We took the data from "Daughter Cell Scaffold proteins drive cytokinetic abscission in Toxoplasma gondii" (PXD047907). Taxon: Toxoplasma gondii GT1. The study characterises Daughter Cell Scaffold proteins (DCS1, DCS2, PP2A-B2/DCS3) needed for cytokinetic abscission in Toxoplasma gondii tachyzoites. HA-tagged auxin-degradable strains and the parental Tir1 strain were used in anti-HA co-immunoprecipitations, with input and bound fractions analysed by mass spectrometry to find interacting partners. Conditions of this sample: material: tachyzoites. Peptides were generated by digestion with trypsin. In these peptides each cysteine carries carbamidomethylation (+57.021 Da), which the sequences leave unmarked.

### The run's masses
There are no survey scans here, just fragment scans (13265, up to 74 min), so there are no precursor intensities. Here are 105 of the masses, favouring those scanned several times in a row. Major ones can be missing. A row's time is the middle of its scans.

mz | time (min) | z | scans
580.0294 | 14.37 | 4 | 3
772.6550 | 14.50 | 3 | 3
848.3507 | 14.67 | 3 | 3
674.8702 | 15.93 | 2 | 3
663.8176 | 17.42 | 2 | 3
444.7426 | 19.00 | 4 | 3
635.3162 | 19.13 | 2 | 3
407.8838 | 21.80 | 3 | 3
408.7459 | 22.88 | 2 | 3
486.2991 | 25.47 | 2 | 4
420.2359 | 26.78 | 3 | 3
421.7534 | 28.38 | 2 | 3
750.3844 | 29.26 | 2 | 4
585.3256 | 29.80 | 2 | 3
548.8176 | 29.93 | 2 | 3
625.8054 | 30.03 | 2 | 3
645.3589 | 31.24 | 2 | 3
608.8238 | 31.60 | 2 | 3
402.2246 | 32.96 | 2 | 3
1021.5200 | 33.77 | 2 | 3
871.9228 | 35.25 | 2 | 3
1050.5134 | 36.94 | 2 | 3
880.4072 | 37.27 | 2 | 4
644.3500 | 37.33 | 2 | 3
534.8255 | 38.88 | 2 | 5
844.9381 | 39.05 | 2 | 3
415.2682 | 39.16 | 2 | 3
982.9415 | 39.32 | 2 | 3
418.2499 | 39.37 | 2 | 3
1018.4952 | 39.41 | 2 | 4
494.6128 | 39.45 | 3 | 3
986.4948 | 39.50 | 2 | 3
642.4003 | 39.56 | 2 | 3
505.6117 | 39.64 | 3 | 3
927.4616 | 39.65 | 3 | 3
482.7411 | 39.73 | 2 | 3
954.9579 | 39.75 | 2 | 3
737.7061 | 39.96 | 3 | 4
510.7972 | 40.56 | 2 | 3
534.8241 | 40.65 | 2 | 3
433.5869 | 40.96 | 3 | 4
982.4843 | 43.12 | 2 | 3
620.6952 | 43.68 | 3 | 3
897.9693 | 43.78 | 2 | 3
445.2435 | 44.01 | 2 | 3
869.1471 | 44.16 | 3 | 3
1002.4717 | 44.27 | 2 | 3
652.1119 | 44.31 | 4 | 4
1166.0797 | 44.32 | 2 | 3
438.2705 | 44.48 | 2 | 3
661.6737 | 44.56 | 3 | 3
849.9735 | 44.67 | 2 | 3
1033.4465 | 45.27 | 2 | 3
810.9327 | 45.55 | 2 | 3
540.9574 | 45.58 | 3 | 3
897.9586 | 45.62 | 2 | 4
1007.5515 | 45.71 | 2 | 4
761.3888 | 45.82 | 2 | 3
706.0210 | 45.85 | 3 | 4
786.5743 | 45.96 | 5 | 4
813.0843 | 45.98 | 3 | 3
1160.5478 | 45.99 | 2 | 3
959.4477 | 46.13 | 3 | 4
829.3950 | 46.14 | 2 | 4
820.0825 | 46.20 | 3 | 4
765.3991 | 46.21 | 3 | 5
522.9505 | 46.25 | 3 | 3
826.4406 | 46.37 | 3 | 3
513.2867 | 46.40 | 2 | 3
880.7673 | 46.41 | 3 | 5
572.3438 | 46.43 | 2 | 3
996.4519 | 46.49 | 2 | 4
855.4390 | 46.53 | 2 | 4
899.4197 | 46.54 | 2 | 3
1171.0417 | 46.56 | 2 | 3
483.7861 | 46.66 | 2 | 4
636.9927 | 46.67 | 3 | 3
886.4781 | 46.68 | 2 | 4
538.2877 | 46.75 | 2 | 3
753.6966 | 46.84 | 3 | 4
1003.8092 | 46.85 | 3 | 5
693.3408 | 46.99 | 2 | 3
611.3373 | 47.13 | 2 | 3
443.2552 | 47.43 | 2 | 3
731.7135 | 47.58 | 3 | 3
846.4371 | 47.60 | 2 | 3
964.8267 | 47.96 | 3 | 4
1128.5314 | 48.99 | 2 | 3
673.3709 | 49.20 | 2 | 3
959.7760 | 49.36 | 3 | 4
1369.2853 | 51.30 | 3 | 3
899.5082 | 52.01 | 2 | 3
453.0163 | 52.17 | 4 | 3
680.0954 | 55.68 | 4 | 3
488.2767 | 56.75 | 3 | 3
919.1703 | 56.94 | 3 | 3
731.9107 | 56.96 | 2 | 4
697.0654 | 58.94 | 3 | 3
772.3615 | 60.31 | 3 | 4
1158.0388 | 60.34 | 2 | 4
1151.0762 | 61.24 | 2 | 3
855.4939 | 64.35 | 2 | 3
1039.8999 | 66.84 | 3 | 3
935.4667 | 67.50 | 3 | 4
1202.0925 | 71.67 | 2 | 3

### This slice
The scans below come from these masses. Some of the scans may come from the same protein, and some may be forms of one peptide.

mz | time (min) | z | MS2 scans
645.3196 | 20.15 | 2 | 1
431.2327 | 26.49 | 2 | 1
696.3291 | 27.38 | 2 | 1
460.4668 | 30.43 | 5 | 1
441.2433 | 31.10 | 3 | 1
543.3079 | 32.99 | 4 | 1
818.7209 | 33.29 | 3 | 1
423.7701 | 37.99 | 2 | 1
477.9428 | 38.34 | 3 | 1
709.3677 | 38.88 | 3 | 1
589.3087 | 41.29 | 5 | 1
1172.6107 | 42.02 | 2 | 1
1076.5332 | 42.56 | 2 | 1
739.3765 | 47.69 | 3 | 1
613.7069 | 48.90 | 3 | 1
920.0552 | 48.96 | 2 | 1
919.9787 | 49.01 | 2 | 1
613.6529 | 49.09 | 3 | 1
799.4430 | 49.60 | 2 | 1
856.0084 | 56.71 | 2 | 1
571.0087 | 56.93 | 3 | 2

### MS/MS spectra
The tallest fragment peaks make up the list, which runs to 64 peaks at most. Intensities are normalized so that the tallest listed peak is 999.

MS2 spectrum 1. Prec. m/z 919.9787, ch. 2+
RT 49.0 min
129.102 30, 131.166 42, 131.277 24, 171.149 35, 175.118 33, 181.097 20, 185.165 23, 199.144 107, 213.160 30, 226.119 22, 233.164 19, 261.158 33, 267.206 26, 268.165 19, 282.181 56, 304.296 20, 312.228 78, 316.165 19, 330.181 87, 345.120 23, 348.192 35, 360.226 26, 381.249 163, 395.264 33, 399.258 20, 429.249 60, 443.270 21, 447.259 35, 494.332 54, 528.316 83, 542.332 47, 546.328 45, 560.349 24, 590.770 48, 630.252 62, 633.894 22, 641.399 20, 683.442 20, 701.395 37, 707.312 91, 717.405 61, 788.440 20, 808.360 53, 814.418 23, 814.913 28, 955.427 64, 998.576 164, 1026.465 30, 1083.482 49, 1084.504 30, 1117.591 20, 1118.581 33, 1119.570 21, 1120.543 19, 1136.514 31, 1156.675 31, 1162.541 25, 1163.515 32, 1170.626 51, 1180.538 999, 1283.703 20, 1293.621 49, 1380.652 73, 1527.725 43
Candidates:
1) VVIFSLPGAFTPTCSSR [0.99]
Source protein: Redoxin domain-containing protein (TGGT1_286630, S7VWS3)
Fragment ions: y_11+ = 1180.538, b_2+ = 199.144, y_6+ = 707.312, int IFS-H2O = 330.181, b_5-H2O+ = 528.316, b_3+ = 312.228, y_13+ = 1380.652, y_8+ = 955.427, y_7+ = 808.360, y_12+ = 1293.621, y_10+ = 1083.482, y_11++ = 590.770, b_5+ = 546.328, y_14+ = 1527.725, int VIFS = 447.259, a_2+ = 171.149, int IFS = 348.192, y_1+ = 175.118, int IF = 261.158, y_11-NH3+ = 1163.515, y_9+ = 1026.465, int VI = 213.160, int VIF = 360.226, int VI-CO = 185.165, int PGA = 226.119, b_6-H2O+ = 641.399, int LPG = 268.165, int IF-CO = 233.164

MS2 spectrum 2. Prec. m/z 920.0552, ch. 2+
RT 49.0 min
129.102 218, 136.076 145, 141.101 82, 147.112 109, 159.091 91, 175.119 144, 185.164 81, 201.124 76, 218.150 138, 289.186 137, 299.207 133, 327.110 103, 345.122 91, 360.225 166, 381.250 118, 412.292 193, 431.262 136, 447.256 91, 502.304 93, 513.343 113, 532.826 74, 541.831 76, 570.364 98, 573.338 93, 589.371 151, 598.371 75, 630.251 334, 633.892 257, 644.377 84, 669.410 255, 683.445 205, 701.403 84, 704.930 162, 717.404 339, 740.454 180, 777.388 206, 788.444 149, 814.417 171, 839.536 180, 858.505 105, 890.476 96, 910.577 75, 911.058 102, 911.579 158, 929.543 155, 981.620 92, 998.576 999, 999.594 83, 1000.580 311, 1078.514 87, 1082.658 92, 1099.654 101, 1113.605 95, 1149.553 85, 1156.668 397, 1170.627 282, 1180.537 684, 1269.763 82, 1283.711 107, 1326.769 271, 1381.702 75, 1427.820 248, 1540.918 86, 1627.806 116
Candidates:
1) KGILTGLGVAATLAAAAAAAK [0.99]
Source protein: Dense granule protein 4 (GRA4, Q27002)
Fragment ions: y_14+ = 1156.668, y_12+ = 1000.580, y_16+ = 1326.769, b_14++ = 633.892, b_15++ = 669.410, y_17+ = 1427.820, y_1-H2O+ = 129.102, b_7+ = 683.445, b_4+ = 412.292, b_8+ = 740.454, b_9+ = 839.536, y_4+ = 360.225, b_16++ = 704.930, y_11+ = 929.543, b_13-H2O++ = 589.371, y_2+ = 218.150, y_3+ = 289.186, y_5+ = 431.262, b_3+ = 299.207, b_5+ = 513.343, y_1+ = 147.112, y_10+ = 858.505, p-H2O++ = 911.058, y_13+ = 1099.654, b_6+ = 570.364, y_7+ = 573.338, y_6+ = 502.304, b_12+ = 1082.658, b_11+ = 981.620, y_18+ = 1540.918, y_8+ = 644.377, y_15+ = 1269.763, y_2-NH3+ = 201.124, b_12++ = 541.831, b_13++ = 598.371, b_10+ = 910.577, b_12-H2O++ = 532.826

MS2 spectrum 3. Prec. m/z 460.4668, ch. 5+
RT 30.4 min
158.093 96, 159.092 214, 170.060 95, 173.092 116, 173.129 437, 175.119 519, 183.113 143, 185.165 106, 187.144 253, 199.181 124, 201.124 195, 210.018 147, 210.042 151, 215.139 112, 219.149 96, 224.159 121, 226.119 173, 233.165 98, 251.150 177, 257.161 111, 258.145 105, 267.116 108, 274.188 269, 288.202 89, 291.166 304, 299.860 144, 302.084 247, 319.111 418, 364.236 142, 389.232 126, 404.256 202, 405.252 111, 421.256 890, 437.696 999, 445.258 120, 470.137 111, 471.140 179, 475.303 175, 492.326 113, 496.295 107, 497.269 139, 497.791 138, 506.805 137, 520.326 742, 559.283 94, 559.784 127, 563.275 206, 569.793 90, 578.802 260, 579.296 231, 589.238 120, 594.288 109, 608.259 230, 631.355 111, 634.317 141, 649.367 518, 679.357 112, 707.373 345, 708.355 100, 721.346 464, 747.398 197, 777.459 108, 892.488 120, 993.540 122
Candidates:
1) KLLHIVTHSLYTDKEVFVR [0.99]
Source protein: Putative heat shock protein 75 (TGGT1_292920, A0A125YFW1)
Fragment ions: y_3+ = 421.256, y_4+ = 520.326, y_1+ = 175.119, y_5+ = 649.367, y_2+ = 274.188, y_9++ = 578.802, y_12++ = 747.398, b_4-NH3+ = 475.303, int LLH = 364.236, y_8++ = 497.269, b_9-NH3++ = 506.805, y_6++ = 389.232, y_8+ = 993.540, y_7+ = 892.488, b_4+ = 492.326, y_5-H2O+ = 631.355, y_2-NH3+ = 257.161, y_6+ = 777.459, y_1-NH3+ = 158.093, y_9-H2O++ = 569.793

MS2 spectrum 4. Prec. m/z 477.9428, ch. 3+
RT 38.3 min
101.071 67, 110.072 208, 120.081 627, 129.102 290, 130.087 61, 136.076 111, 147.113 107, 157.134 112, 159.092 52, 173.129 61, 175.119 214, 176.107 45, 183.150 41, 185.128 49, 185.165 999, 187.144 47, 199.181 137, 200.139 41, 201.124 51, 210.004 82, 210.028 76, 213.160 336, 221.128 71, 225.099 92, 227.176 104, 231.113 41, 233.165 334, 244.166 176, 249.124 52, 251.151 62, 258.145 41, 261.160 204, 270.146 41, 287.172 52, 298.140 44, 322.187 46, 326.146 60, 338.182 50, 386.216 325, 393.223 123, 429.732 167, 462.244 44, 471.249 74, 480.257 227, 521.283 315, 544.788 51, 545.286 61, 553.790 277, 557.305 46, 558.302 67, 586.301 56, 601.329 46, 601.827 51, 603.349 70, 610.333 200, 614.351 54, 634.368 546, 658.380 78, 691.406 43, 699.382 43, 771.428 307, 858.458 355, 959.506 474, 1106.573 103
Candidates:
1) VILFTSHLQAFR [0.99]
Source protein: V-type proton ATPase subunit C (TGGT1_315620, S7W1K5)
Fragment ions: a_2+ = 185.165, imm(F) = 120.081, y_5+ = 634.368, y_8+ = 959.506, y_7+ = 858.458, b_2+ = 213.160, int LF-CO = 233.165, y_6++ = 386.216, y_4+ = 521.283, y_6+ = 771.428, y_9++ = 553.790, y_8++ = 480.257, y_1+ = 175.119, imm(H) = 110.072, int LF = 261.160, y_10++ = 610.333, y_7++ = 429.732, int IL-CO = 199.181, y_3+ = 393.223, int IL = 227.176, y_9+ = 1106.573, int SH = 225.099, y_8-H2O++ = 471.249, int FT-CO = 221.128, imm(Q) = 101.071, int HL = 251.151, y_9-H2O++ 13C = 545.286, int TSH = 326.146, int FT = 249.124, y_9-H2O++ = 544.788, y_10-H2O++ 13C = 601.827, int SHL = 338.182, y_2+ = 322.187, y_10-H2O++ = 601.329, int FT-H2O = 231.113

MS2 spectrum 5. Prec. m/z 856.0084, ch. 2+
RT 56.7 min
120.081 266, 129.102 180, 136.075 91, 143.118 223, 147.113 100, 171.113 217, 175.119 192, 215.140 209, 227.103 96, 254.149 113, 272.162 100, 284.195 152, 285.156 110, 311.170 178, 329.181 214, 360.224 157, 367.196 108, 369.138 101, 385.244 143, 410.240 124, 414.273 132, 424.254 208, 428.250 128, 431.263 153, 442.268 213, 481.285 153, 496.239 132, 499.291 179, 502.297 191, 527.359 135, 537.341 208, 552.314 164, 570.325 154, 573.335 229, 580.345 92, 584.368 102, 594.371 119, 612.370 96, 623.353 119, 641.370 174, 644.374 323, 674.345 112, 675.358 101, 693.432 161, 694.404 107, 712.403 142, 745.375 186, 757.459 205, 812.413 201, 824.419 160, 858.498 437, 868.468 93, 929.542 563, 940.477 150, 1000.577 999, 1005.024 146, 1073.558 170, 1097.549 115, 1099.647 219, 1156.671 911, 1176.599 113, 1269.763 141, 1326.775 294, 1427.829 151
Relative to scan 2, the neutral mass is about 128.09 Da lighter. Recurring here: scan 2's y_10+, y_11+, y_12+, y_13+, y_14+, y_15+, y_16+ and y_17+. Shifted by that mass: scan 2's b_3+ to 171.113 (b_2+ here), b_4+ to 284.195 (b_3+ here), b_5+ to 385.244 (b_4+ here), b_6+ to 442.268 (b_5+ here), b_8+ to 612.370 (b_7+ here).
Candidates:
1) GILTGLGVAATLAAAAAAAK [0.99]
Source protein: Dense granule protein 4 (GRA4, Q27002)
Fragment ions: y_12+ = 1000.577, y_14+ = 1156.671, y_11+ = 929.542, y_10+ = 858.498, y_8+ = 644.374, y_16+ = 1326.775, y_7+ = 573.335, a_2+ = 143.118, y_13+ = 1099.647, b_2+ = 171.113, int TGLG = 329.181, b_5+ = 442.268, int LT = 215.140, b_5-H2O+ = 424.254, b_6-H2O+ = 537.341, y_9+ = 757.459, y_6+ = 502.297, y_1-H2O+ = 129.102, b_8-H2O+ = 693.432, y_4+ = 360.224, y_14-NH3++ = 570.325, y_5+ = 431.263, b_3+ = 284.195, y_17+ = 1427.829, b_4+ = 385.244, y_15+ = 1269.763, a_5+ = 414.273, int AAAA = 285.156, y_3-NH3+ = 272.162, y_1+ = 147.113, b_7+ = 612.370

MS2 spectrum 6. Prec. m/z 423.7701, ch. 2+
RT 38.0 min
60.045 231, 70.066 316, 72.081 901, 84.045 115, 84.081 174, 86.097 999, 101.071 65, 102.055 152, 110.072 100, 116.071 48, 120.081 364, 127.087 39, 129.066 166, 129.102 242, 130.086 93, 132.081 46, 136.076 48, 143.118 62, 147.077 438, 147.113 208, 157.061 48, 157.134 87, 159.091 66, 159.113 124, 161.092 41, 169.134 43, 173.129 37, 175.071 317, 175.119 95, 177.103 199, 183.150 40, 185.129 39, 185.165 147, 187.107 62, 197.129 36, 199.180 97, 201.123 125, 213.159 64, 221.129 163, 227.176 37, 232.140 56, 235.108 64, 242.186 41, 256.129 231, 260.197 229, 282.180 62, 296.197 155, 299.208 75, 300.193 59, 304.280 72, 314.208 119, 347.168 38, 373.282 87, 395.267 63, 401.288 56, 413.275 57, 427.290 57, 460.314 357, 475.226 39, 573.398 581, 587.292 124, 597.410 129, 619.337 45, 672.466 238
Candidates:
1) SSVLSLLK [0.99]
Source protein: GPN-loop GTPase 2 (TGRH88_039520, A0A7J6JYW2)
Fragment ions: imm(L/I) = 86.097, imm(V) = 72.081, y_5+ = 573.398, a_2+ = 147.077, y_4+ = 460.314, b_2+ = 175.071, y_1-H2O+ = 129.102, y_6+ = 672.466, a_1+ = 60.045, b_3-H2O+ = 256.129, y_2+ = 260.197, y_1+ = 147.113, imm(K-NH3) = 84.081, int LSL-H2O = 296.197, int VL-CO = 185.165, int LS = 201.123, int SV-CO = 159.113, int LSL = 314.208, int LL-CO = 199.180, y_1-NH3+ = 130.086, y_3+ = 373.282, int VL = 213.159, int SVL-H2O = 282.180, int SV = 187.107, int SVL = 300.193, int LSLL = 427.290, int VLSL = 413.275, b_2-H2O+ = 157.061, y_2-H2O+ = 242.186, int LL = 227.176, int LS-CO = 173.129

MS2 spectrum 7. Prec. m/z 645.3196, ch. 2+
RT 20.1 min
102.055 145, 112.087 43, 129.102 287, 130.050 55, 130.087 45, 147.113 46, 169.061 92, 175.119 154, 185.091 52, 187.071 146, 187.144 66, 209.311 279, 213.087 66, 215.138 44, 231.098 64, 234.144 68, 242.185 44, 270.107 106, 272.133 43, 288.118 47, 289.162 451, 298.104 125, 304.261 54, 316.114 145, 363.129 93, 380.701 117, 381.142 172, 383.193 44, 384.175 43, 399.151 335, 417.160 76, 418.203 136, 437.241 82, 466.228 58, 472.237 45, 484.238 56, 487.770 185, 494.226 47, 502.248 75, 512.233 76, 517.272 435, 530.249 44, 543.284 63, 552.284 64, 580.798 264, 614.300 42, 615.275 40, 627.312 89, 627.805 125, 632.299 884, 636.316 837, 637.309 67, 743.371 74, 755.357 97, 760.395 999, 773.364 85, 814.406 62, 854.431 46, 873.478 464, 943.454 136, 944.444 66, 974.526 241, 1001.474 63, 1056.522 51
Candidates:
1) EGETLKDVENR [0.99]
Source protein: Eukaryotic translation initiation factor 3 subunit G (TGGT1_294670, A0A125YLN2)
Fragment ions: y_6+ = 760.395, y_5+ = 632.299, p-H2O++ = 636.316, y_7+ = 873.478, y_2+ = 289.162, y_4+ = 517.272, b_4-H2O+ = 399.151, y_10++ = 580.798, y_8+ = 974.526, y_8++ = 487.770, y_1+ = 175.119, b_2+ = 187.071, b_3+ = 316.114, a_1+ = 102.055, y_3+ = 418.203, b_3-H2O+ = 298.104, y_6++ = 380.701, b_7-H2O+ = 755.357, b_2-H2O+ = 169.061, b_7+ = 773.364, y_7++ = 437.241, b_4+ = 417.160, b_5-H2O+ = 512.233, a_5+ = 502.248, y_6-NH3+ = 743.371, int TL-CO = 187.144, int ET-H2O = 213.087, y_9++ = 552.284, int ET = 231.098, b_9+ = 1001.474, y_9-H2O++ = 543.284, a_3+ = 288.118, b_8-H2O+ = 854.431, int KDVE = 472.237, b_5+ = 530.249, int TL = 215.138, int LK = 242.185, y_2-NH3+ = 272.133, imm(R-NH3) = 112.087, y_5-NH3+ = 615.275

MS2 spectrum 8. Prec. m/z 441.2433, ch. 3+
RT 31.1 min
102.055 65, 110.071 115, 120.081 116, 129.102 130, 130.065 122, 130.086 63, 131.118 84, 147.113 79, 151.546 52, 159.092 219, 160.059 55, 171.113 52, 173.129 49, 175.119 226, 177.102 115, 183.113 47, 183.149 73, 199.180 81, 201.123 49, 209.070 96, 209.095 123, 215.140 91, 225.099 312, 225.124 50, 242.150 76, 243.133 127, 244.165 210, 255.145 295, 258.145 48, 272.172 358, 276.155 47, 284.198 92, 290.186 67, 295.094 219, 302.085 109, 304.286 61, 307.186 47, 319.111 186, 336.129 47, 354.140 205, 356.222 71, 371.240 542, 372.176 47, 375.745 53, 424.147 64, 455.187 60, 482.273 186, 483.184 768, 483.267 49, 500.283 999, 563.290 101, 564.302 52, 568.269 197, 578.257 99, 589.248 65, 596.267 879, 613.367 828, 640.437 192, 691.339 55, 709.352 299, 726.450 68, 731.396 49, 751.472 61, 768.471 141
Candidates:
1) SHEEIIIEVPR [0.99]
Source protein: Eukaryotic translation initiation factor 3 subunit G (TGGT1_294670, A0A125YLN2)
Fragment ions: y_4+ = 500.283, b_5+ = 596.267, y_5+ = 613.367, b_4+ = 483.184, y_3+ = 371.240, y_2+ = 272.172, b_2+ = 225.099, b_6+ = 709.352, y_2-NH3+ = 255.145, y_1+ = 175.119, b_3+ = 354.140, a_5+ = 568.269, y_4-H2O+ = 482.273, int EI = 243.133, imm(H) = 110.071, b_5-H2O+ = 578.257, int EI-CO = 215.140, y_6+ = 726.450, imm(E) = 102.055, a_4+ = 455.187, b_6-H2O+ = 691.339, int EI-H2O = 225.124, int EEI = 372.176, b_3-H2O+ = 336.129, y_5++ = 307.186

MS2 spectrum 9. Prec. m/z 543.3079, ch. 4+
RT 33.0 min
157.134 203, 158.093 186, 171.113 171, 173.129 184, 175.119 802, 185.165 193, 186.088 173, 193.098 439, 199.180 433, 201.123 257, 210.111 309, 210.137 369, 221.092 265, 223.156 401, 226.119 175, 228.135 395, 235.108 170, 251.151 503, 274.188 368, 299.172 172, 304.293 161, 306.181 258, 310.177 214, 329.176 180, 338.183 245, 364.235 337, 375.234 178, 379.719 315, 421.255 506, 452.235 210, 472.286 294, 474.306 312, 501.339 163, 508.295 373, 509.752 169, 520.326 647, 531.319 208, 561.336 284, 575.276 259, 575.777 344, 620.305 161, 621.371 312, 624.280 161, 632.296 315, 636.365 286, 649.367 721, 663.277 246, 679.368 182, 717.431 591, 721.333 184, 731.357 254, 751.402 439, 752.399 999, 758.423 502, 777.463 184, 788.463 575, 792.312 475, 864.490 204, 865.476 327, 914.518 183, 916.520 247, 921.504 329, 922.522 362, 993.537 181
Relative to scan 3, this peptide measures about 128.10 Da lighter. The peaks in common include scan 3's y_1+, y_2+, y_3+, y_4+, y_5+, y_6+ and y_8+. Shifted by that mass: scan 3's b_4+ to 364.235 (b_3+ here).
Candidates:
1) LLHIVTHSLYTDKEVFVR [0.90]
Source protein: Putative heat shock protein 75 (TGGT1_292920, A0A125YFW1)
Fragment ions: y_1+ = 175.119, y_5+ = 649.367, y_4+ = 520.326, y_3+ = 421.255, a_2+ = 199.180, y_2+ = 274.188, b_3+ = 364.235, int VTH = 338.183, y_1-NH3+ = 158.093, y_6+ = 777.463, y_8+ = 993.537

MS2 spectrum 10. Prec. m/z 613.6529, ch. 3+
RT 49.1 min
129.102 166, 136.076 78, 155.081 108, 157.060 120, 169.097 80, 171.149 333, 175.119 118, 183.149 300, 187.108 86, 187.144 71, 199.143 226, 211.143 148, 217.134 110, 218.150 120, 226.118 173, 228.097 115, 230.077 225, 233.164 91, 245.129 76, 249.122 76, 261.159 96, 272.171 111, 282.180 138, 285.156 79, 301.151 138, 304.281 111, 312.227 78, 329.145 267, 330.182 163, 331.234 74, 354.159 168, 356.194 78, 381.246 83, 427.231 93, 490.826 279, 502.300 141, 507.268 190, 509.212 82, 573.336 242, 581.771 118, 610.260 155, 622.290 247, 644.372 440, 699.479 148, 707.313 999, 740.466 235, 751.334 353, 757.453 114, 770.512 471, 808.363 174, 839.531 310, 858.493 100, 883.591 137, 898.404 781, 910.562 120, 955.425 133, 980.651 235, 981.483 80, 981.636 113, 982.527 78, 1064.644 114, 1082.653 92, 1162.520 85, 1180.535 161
The same neutral mass as scan 1, in a different charge state and at about the same time. Shared peaks include that scan's b_2+, b_3+, y_1+, y_6+, y_7+, y_8+ and y_11+.
Candidates:
1) VVIFSLPGAFTPTCSSR [0.99]
Source protein: Redoxin domain-containing protein (TGGT1_286630, S7VWS3)
Fragment ions: y_6+ = 707.313, a_2+ = 171.149, b_2+ = 199.143, y_7+ = 808.363, int PGA = 226.118, y_6++ = 354.159, y_11+ = 1180.535, y_5+ = 610.260, y_8+ = 955.425, y_11-H2O++ = 581.771, y_1+ = 175.119, y_11-H2O+ = 1162.520, y_4+ = 509.212, b_3+ = 312.227
Looks chimeric with: KGILTGLGVAATLAAAAAAAK [z=3] - y_2+ = 218.150, y_6+ = 502.300, y_7+ = 573.336, y_8+ = 644.372, b_8+ = 740.466, y_9+ = 757.453, b_9+ = 839.531, b_10+ = 910.562, b_12+ = 1082.653

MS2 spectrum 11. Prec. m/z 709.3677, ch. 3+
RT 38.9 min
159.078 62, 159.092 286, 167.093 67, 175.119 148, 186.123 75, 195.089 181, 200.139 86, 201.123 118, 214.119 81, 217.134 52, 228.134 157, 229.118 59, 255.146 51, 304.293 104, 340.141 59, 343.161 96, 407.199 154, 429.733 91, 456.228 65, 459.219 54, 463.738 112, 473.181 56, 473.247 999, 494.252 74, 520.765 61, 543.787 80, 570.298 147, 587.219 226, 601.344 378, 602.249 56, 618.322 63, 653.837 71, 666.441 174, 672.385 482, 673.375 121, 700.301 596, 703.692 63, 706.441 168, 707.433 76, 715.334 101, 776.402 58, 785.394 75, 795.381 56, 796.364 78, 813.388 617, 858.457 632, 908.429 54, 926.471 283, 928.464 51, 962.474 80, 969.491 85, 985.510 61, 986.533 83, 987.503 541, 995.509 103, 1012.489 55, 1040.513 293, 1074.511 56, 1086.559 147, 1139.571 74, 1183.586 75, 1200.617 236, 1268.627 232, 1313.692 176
Candidates:
1) HGYDNLLLNVEWAKPSNR [0.99]
Source protein: Eukaryotic translation initiation factor 3 subunit G (TGGT1_294670, A0A125YLN2)
Fragment ions: y_4+ = 473.247, y_7+ = 858.457, b_7+ = 813.388, b_6+ = 700.301, y_8+ = 987.503, y_6+ = 672.385, y_5+ = 601.344, b_9+ = 1040.513, imm(W) = 159.092, b_8+ = 926.471, y_10+ = 1200.617, b_11+ = 1268.627, b_5+ = 587.219, b_2+ = 195.089, y_11+ = 1313.692, int NL = 228.134, b_7++ = 407.199, y_1+ = 175.119, b_10++ = 570.298, y_9+ = 1086.559, int VE-CO = 201.123, b_8++ = 463.738, int DNL = 343.161, y_7++ = 429.733, int AK = 200.139, y_8-H2O+ = 969.491, int NV = 214.119, y_9++ = 543.787, b_7-NH3+ = 796.364, a_7+ = 785.394, y_10-NH3+ = 1183.586, int NV-CO = 186.123, y_8++ = 494.252, b_10+ = 1139.571, a_2+ = 167.093, y_4-NH3+ = 456.228, p-NH3+++ = 703.692, b_9++ = 520.765, int VE = 229.118, b_3-H2O+ = 340.141, b_4+ = 473.181, b_7-H2O+ = 795.381

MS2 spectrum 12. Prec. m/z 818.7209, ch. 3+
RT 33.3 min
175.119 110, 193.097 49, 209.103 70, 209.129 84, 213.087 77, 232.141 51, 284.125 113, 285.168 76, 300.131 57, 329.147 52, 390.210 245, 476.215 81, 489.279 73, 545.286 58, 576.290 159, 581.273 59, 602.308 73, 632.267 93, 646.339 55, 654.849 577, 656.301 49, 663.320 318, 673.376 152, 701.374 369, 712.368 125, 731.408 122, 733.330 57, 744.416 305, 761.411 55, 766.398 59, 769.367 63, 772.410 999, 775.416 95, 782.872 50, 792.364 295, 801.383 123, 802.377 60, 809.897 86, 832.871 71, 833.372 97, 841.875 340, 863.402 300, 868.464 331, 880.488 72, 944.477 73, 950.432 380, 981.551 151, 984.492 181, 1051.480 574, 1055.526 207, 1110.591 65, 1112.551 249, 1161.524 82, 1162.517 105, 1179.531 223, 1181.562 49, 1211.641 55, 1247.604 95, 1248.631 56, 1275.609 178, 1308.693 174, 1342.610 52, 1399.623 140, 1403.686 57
Candidates:
1) RQPYGVAPNAGYQTSAESWGTGR at M+1 [0.90]
Source protein: Ribosomal protein RPL4 (TGGT1_309120, A0A125YTR1)
Fragment ions: b_7+ = 772.410, y_10+ = 1051.480, y_9+ = 950.432, b_6+ = 701.374, y_6+ = 663.320, a_7+ = 744.416, y_8+ = 863.402, y_7+ = 792.364, y_4+ = 390.210, y_11+ = 1179.531, y_5+ = 576.290, a_6+ = 673.376, y_13+ = 1399.623, y_1+ = 175.119, y_11-NH3+ = 1162.517, y_16-NH3++ 13C = 833.372, y_11-H2O+ = 1161.524, b_2+ = 285.168, b_5+ = 602.308, y_16-NH3++ = 832.871, y_11-H2O++ = 581.273, b_4+ = 545.286, y_12+ = 1342.610, y_2+ = 232.141

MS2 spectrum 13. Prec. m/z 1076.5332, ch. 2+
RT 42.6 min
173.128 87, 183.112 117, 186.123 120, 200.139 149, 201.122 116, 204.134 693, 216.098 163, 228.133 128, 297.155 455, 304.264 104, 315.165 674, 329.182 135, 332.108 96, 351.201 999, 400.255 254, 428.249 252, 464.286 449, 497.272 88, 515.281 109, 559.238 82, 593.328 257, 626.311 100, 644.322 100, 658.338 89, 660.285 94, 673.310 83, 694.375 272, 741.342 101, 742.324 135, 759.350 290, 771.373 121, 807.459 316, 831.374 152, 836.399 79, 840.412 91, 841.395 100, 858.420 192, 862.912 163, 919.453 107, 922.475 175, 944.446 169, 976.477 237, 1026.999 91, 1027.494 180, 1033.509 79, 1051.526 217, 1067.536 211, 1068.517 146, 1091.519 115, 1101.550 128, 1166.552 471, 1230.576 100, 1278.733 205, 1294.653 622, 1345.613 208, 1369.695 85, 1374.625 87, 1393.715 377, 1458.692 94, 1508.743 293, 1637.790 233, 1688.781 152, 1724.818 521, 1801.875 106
Candidates:
1) VTNLSEDVKDEDLTELFGK [0.99]
Source protein: Eukaryotic translation initiation factor 3 subunit G (TGGT1_294670, A0A125YLN2)
Fragment ions: y_3+ = 351.201, y_2+ = 204.134, b_3+ = 315.165, y_11+ = 1294.653, y_15+ = 1724.818, y_10+ = 1166.552, b_3-H2O+ = 297.155, y_4+ = 464.286, y_12+ = 1393.715, y_7+ = 807.459, y_13+ = 1508.743, b_7+ = 759.350, y_6+ = 694.375, y_5+ = 593.328, a_4+ = 400.255, b_4+ = 428.249, y_17++ = 976.477, y_14+ = 1637.790, y_9+ = 1051.526, p-H2O++ = 1067.536, b_12+ = 1345.613, b_8+ = 858.420, y_18++ 13C = 1027.494, y_15++ = 862.912, int TN = 216.098, b_15+ = 1688.781, int NL-CO = 200.139, int TNL = 329.182, b_7-NH3+ = 742.324, int NL = 228.133, b_14-H2O++ = 771.373, y_2-H2O+ = 186.123, b_2-H2O+ = 183.112, b_2+ = 201.122, b_5+ = 515.281, y_16++ = 919.453, b_16+ = 1801.875, b_7-H2O+ = 741.342, b_11+ = 1230.576, b_6-H2O+ = 626.311, b_8-NH3+ = 841.395, b_6+ = 644.322, int SED = 332.108, b_13+ = 1458.692, y_18++ = 1026.999, b_8-H2O+ = 840.412, b_5-H2O+ = 497.272, a_2+ = 173.128, b_12++ = 673.310, y_9-H2O+ = 1033.509

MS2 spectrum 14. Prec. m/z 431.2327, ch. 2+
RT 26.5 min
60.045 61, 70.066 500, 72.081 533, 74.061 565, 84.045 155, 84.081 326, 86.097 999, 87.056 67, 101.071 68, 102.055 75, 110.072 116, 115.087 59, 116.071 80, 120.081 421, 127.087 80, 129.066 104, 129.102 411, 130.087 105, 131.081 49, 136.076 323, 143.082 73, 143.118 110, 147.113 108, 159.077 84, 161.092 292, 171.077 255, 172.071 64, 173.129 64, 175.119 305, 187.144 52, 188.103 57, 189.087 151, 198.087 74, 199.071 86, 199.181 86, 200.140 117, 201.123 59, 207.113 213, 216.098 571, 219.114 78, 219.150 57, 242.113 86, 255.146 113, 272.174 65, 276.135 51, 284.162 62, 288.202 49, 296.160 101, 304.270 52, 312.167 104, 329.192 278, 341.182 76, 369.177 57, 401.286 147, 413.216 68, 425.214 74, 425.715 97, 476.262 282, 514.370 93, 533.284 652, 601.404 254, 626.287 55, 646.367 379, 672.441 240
Candidates:
1) TNLGFGPR [0.99]
Source protein: Redoxin domain-containing protein (TGGT1_286630, S7VWS3)
Fragment ions: imm(L/I) = 86.097, y_5+ = 533.284, b_2+ = 216.098, a_1+ = 74.061, imm(P) = 70.066, imm(F) = 120.081, y_6+ = 646.367, y_1+ = 175.119, y_4+ = 476.262, y_3+ = 329.192, y_2-NH3+ = 255.146, y_3-NH3+ = 312.167, b_2-NH3+ = 199.071, b_2-H2O+ = 198.087, imm(N) = 87.056, y_2+ = 272.174, b_4-NH3+ = 369.177, a_2+ = 188.103

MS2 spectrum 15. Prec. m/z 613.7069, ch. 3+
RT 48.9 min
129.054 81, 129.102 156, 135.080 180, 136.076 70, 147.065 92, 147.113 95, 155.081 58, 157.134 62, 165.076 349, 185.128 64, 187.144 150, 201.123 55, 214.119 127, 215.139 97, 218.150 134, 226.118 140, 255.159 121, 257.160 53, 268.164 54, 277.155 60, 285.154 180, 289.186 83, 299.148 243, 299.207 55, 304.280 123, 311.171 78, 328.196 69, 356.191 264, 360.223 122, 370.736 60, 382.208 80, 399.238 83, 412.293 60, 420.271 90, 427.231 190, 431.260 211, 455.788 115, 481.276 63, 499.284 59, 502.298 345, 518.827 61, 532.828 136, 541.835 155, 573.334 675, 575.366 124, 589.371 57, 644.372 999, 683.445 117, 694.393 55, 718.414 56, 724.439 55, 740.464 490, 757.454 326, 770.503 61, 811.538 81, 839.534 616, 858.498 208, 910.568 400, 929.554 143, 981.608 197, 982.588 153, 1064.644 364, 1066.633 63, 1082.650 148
Same neutral mass as scan 2, at another charge and at about the same time. Shared peaks include that scan's y_2+, y_3+, y_4+, y_5+, y_6+, y_7+, y_8+ and y_10+.
Candidates:
1) KGILTGLGVAATLAAAAAAAK [0.99]
Source protein: Dense granule protein 4 (GRA4, Q27002)
Fragment ions: y_8+ = 644.372, y_7+ = 573.334, b_9+ = 839.534, b_8+ = 740.464, b_10+ = 910.568, b_12-H2O+ = 1064.644, y_6+ = 502.298, y_9+ = 757.454, y_5+ = 431.260, y_10+ = 858.498, b_11+ = 981.608, int AAAA = 285.154, y_1-H2O+ = 129.102, b_12++ = 541.835, int LT-CO = 187.144, b_12+ = 1082.650, b_12-H2O++ = 532.828, y_2+ = 218.150, int AAA = 214.119, y_4+ = 360.223, b_7+ = 683.445, b_10++ = 455.788, int LT = 215.139, y_1+ = 147.113, b_9++ = 420.271, y_3+ = 289.186, a_9+ = 811.538, int LA = 185.128, int LA-CO = 157.134, b_4+ = 412.293, b_8++ = 370.736, b_13-H2O++ = 589.371, y_2-NH3+ = 201.123, b_3+ = 299.207

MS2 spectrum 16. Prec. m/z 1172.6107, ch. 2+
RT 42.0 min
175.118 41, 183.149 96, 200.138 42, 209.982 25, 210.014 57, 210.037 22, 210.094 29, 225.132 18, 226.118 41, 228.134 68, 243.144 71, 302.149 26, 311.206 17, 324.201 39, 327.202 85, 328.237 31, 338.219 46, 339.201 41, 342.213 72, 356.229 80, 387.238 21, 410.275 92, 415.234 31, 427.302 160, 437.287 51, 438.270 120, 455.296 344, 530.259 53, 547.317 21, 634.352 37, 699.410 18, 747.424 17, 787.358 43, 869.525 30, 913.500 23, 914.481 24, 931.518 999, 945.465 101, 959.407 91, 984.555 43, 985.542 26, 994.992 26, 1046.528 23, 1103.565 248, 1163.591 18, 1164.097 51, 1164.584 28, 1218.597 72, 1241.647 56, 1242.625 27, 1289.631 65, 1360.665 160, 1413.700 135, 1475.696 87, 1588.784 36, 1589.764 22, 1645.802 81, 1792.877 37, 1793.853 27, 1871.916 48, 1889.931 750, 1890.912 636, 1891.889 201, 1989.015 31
Candidates:
1) KNIVPFGLDAADGDPSLSATTVR [0.99]
Source protein: Eukaryotic translation initiation factor 3 subunit G (TGGT1_294670, A0A125YLN2)
Fragment ions: y_9+ = 931.518, y_19+ = 1889.931, b_4+ = 455.296, y_11+ = 1103.565, a_4+ = 427.302, y_14+ = 1360.665, b_14+ = 1413.700, b_4-NH3+ = 438.270, y_19++ = 945.465, y_15+ = 1475.696, int NIV = 327.202, y_17+ = 1645.802, b_3+ = 356.229, y_12+ = 1218.597, b_2+ = 243.144, int NI = 228.134, y_13+ = 1289.631, b_12+ = 1241.647, int PFGLD = 530.259, b_4-H2O+ = 437.287, p-NH3++ = 1164.097, y_19-H2O+ = 1871.916, b_3-H2O+ = 338.219, b_9+ = 984.555, int NI-CO = 200.138, b_2-NH3+ = 226.118, b_3-NH3+ = 339.201, y_1+ = 175.118, y_6+ = 634.352, y_18+ = 1792.877, y_16+ = 1588.784, int PFGL = 415.234, y_20+ = 1989.015, a_3+ = 328.237, b_8+ = 869.525, y_20++ = 994.992, int PFG = 302.149, y_9-NH3+ = 914.481, y_9-H2O+ = 913.500, y_5+ = 547.317, b_6+ = 699.410, p-H2O++ = 1163.591, b_2-H2O+ = 225.132, y_7+ = 747.424

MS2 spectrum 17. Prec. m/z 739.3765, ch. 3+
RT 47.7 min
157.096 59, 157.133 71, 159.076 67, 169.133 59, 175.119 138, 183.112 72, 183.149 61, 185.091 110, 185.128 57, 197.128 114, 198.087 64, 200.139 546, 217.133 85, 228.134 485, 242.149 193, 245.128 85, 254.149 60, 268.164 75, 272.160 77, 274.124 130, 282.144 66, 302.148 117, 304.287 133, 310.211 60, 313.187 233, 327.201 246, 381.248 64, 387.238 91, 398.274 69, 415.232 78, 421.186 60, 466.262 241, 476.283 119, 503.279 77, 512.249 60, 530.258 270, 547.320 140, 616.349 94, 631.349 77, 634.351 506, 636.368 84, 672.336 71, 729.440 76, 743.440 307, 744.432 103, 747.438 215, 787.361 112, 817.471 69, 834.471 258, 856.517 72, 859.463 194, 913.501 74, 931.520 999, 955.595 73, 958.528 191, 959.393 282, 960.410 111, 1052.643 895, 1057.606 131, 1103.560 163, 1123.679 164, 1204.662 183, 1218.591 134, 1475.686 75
Against scan 16, this peptide measures about 128.10 Da lighter. Recurring here: scan 16's y_1+, y_5+, y_6+, y_7+, y_9+, y_11+, y_12+ and y_15+. Shifted by that mass: that scan's b_3+ to 228.134 (b_2+ here), b_4+ to 327.201 (b_3+ here).
Candidates:
1) NIVPFGLDAADGDPSLSATTVR [0.99]
Source protein: Eukaryotic translation initiation factor 3 subunit G (TGGT1_294670, A0A125YLN2)
Fragment ions: y_9+ = 931.520, a_2+ = 200.139, y_6+ = 634.351, b_2+ = 228.134, int PFGLD = 530.258, y_8+ = 834.471, b_3+ = 327.201, y_9++ = 466.262, y_7+ = 747.438, y_11+ = 1103.560, y_5+ = 547.320, y_1+ = 175.119, y_12+ = 1218.591, y_4+ = 476.283, int PFG = 302.148, int VP = 197.128, int PS = 185.091, y_6-H2O+ = 616.349, int PF = 245.128, int PF-CO = 217.133, int PFGL = 415.232, int LSA = 272.160, y_7-H2O+ = 729.440, y_15+ = 1475.686, y_9-H2O+ = 913.501, y_14-NH3++ = 672.336, int SA = 159.076, int IVP = 310.211, int LSA-H2O = 254.149, int PS-CO = 157.096, int VP-CO = 169.133
Looks chimeric with: LCFVVDIINQTR [z=2] - b_2+ = 274.124, b_3+ = 421.186, y_5+ = 631.349, y_6+ = 744.432, y_7+ = 859.463, y_8+ = 958.528, y_9+ = 1057.606, y_10+ = 1204.662

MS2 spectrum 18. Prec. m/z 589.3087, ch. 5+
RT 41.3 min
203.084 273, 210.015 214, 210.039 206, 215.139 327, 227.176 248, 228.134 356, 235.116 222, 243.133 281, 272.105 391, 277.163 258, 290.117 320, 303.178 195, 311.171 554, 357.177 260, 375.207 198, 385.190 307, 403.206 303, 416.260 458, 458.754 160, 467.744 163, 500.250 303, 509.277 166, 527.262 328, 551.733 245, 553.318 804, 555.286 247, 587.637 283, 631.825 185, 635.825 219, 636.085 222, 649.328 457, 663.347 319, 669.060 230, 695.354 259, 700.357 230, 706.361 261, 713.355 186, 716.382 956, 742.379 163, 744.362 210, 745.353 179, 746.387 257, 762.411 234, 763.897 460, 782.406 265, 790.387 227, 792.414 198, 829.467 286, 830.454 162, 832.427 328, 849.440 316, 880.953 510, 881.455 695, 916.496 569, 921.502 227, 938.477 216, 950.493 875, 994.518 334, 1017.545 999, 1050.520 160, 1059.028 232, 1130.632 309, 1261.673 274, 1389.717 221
Candidates:
1) MASLPVNLELNPHHQMITSLYHLQR [0.99]
Source protein: Putative heat shock protein 75 (TGGT1_292920, A0A125YFW1)
Fragment ions: y_8+ = 1017.545, y_5+ = 716.382, y_4+ = 553.318, y_14++ 13C = 881.455, y_7+ = 916.496, int PVN = 311.171, y_14++ = 880.953, y_12++ = 763.897, y_3+ = 416.260, b_3-H2O+ = 272.105, int NL = 228.134, y_16++ = 994.518, y_13++ = 832.427, int IT = 215.139, b_3+ = 290.117, y_16+++ = 663.347, y_9+ = 1130.632, b_4-H2O+ = 385.190, b_4+ = 403.206, b_5+ = 500.250, y_6+ = 829.467, y_14+++ = 587.637, int LE = 243.133, y_10+ = 1261.673, b_2+ = 203.084, y_17+++ = 706.361, int NLE = 357.177, b_7-H2O+ = 695.354, y_4++ = 277.163, y_13+++ = 555.286, y_17++ = 1059.028, b_13-NH3++ = 700.357, int PH = 235.116, y_11+ = 1389.717, int PHHQMI = 744.362, a_4+ = 375.207, y_2+ = 303.178, b_7+ = 713.355, y_8++ = 509.277, y_7++ = 458.754, y_17-NH3++ = 1050.520

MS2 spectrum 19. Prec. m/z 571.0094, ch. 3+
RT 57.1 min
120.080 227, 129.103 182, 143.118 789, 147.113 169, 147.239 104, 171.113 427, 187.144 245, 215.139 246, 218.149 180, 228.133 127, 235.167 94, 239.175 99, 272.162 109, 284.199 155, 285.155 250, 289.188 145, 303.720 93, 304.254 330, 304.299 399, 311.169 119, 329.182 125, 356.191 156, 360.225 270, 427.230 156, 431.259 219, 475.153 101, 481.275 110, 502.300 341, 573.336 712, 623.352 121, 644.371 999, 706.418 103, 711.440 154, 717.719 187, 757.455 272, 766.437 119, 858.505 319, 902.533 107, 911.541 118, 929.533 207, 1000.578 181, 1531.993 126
Same neutral mass as scan 5, in a different charge state and at about the same time. Recurring here: scan 5's y_5+, y_6+, y_7+, y_8+, y_9+, y_10+, y_11+ and y_12+.
Candidates:
1) GILTGLGVAATLAAAAAAAK [0.99]
Source protein: Dense granule protein 4 (GRA4, Q27002)
Fragment ions: y_8+ = 644.371, a_2+ = 143.118, y_7+ = 573.336, b_2+ = 171.113, y_6+ = 502.300, y_10+ = 858.505, y_9+ = 757.455, y_4+ = 360.225, int AAAA = 285.155, int LT = 215.139, int LT-CO = 187.144, y_5+ = 431.259, y_11+ = 929.533, y_1-H2O+ = 129.103, y_12+ = 1000.578, y_2+ = 218.149, y_1+ = 147.113, b_3+ = 284.199, b_8+ = 711.440, y_3+ = 289.188, int GLG = 228.133, int TGLG = 329.182, y_11-H2O+ = 911.541, y_3-NH3+ = 272.162

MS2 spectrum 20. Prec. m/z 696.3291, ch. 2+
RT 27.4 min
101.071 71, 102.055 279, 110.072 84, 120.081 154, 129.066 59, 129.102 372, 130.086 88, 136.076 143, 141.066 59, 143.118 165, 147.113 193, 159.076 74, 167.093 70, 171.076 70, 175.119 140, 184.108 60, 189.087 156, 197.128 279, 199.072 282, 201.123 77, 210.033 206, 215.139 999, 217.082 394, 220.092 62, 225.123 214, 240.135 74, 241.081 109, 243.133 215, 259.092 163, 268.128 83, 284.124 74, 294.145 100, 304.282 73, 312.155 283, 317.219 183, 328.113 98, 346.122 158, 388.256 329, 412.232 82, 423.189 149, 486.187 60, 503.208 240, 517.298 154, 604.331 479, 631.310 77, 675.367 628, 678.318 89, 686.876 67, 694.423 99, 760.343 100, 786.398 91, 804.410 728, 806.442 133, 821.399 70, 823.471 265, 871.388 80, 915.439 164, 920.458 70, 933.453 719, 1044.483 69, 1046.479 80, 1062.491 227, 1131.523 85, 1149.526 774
Candidates:
1) ELSEEEASEAGLK [0.99]
Source protein: Putative heat shock protein 75 (TGGT1_292920, A0A125YFW1)
Fragment ions: a_2+ = 215.139, y_11+ = 1149.526, y_8+ = 804.410, y_9+ = 933.453, y_7+ = 675.367, y_6+ = 604.331, int SE = 217.082, y_1-H2O+ = 129.102, y_4+ = 388.256, b_3-H2O+ = 312.155, int SE-H2O = 199.072, a_1+ = 102.055, y_10+ = 1062.491, b_2+ = 243.133, b_2-H2O+ = 225.123, y_1+ = 147.113, y_3+ = 317.219, y_9-H2O+ = 915.439, int EE = 259.092, int SEE = 346.122, int SE-CO = 189.087, y_5+ = 517.298, int EE-H2O = 241.081, int SEE-H2O = 328.113, y_8-H2O+ = 786.398, y_1-NH3+ = 130.086, y_11-H2O+ = 1131.523, int LS = 201.123, int AS = 159.076, int AG-CO = 101.071, y_10-H2O+ = 1044.483, int AS-H2O = 141.066, int AG = 129.066

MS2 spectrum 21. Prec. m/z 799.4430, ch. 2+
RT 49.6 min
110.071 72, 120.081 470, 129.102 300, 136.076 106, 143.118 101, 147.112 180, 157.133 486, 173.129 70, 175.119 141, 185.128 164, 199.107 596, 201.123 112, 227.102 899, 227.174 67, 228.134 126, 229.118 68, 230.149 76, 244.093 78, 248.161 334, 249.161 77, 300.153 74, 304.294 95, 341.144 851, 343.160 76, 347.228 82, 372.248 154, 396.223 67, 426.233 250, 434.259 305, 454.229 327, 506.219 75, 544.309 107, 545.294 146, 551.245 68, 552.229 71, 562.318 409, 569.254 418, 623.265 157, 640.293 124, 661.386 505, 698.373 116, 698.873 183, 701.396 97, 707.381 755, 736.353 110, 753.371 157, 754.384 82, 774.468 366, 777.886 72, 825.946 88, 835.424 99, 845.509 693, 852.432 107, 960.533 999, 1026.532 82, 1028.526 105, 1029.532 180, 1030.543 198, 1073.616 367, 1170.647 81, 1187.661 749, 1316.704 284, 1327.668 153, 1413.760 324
Candidates:
1) AIPENLDALVQSVTK [0.99]
Source protein: V-type proton ATPase subunit C (TGGT1_315620, S7W1K5)
Fragment ions: y_9+ = 960.533, int PE = 227.102, int PEN = 341.144, y_13++ = 707.381, y_11+ = 1187.661, y_8+ = 845.509, int PE-CO = 199.107, y_6+ = 661.386, a_2+ = 157.133, int PENLD = 569.254, y_5+ = 562.318, y_10+ = 1073.616, y_7+ = 774.468, y_2+ = 248.161, int IPEN = 454.229, y_13+ = 1413.760, y_4+ = 434.259, y_1-H2O+ = 129.102, y_12+ = 1316.704, y_13-NH3++ = 698.873, y_1+ = 147.112, b_2+ = 185.128, b_7+ = 753.371, y_5-NH3+ = 545.294, int NL = 228.134, int PENLDA = 640.293, y_13-H2O++ = 698.373, int VT = 201.123, b_7-NH3+ = 736.353, y_5-H2O+ = 544.309, y_3+ = 347.228, int EN = 244.093, y_2-H2O+ = 230.149, int NLD = 343.160, int LDA = 300.153, int VT-CO = 173.129, int LD = 229.118

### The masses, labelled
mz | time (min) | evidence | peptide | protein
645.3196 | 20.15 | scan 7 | EGETLKDVENR | Eukaryotic translation initiation factor 3 subunit G (A0A125YLN2)
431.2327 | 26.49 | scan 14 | TNLGFGPR | Redoxin domain-containing protein (S7VWS3)
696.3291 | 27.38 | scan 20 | ELSEEEASEAGLK | Putative heat shock protein 75 (A0A125YFW1)
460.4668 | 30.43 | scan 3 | KLLHIVTHSLYTDKEVFVR | Putative heat shock protein 75 (A0A125YFW1)
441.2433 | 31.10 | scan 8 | SHEEIIIEVPR | Eukaryotic translation initiation factor 3 subunit G (A0A125YLN2)
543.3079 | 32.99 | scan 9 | LLHIVTHSLYTDKEVFVR | Putative heat shock protein 75 (A0A125YFW1)
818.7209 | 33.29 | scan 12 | RQPYGVAPNAGYQTSAESWGTGR at M+1 | Ribosomal protein RPL4 (A0A125YTR1)
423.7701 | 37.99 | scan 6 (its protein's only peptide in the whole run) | SSVLSLLK | GPN-loop GTPase 2 (A0A7J6JYW2) (rests on one peptide)
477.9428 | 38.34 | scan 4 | VILFTSHLQAFR | V-type proton ATPase subunit C (S7W1K5)
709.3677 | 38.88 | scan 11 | HGYDNLLLNVEWAKPSNR | Eukaryotic translation initiation factor 3 subunit G (A0A125YLN2)
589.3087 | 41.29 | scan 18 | MASLPVNLELNPHHQMITSLYHLQR | Putative heat shock protein 75 (A0A125YFW1)
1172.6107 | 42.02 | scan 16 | KNIVPFGLDAADGDPSLSATTVR | Eukaryotic translation initiation factor 3 subunit G (A0A125YLN2)
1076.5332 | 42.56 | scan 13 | VTNLSEDVKDEDLTELFGK | Eukaryotic translation initiation factor 3 subunit G (A0A125YLN2)
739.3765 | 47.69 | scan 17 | NIVPFGLDAADGDPSLSATTVR | Eukaryotic translation initiation factor 3 subunit G (A0A125YLN2)
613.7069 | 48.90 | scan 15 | KGILTGLGVAATLAAAAAAAK | GRA4
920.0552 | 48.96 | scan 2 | KGILTGLGVAATLAAAAAAAK | GRA4
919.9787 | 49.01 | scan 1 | VVIFSLPGAFTPTCSSR | Redoxin domain-containing protein (S7VWS3)
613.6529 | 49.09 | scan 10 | VVIFSLPGAFTPTCSSR | Redoxin domain-containing protein (S7VWS3)
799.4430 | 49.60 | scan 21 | AIPENLDALVQSVTK | V-type proton ATPase subunit C (S7W1K5)
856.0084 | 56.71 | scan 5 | GILTGLGVAATLAAAAAAAK | GRA4
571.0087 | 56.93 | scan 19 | GILTGLGVAATLAAAAAAAK | GRA4

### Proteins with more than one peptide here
- Scans 1, 10 and 14: 2 peptides of Redoxin domain-containing protein (TGGT1_286630, S7VWS3). These scans cover residues 153-169 and 233-240 of its 292 residues.
- Scans 2, 5, 15 and 19: 2 peptides of Dense granule protein 4 (GRA4, Q27002). These scans cover residues 274-294 of its 345 residues.
- Scans 3, 9, 18 and 20: 4 peptides of Putative heat shock protein 75 (TGGT1_292920, A0A125YFW1). These scans cover residues 169-187, 320-332 and 729-753 of its 861 residues.
- Scans 4 and 21: 2 peptides of V-type proton ATPase subunit C (TGGT1_315620, S7W1K5). These scans cover residues 129-143 and 249-260 of its 404 residues.
- Scans 7, 8, 11, 13, 16 and 17: 6 peptides of Eukaryotic translation initiation factor 3 subunit G (TGGT1_294670, A0A125YLN2). These scans cover residues 75-108, 179-189, 198-216 and 258-275 of its 277 residues.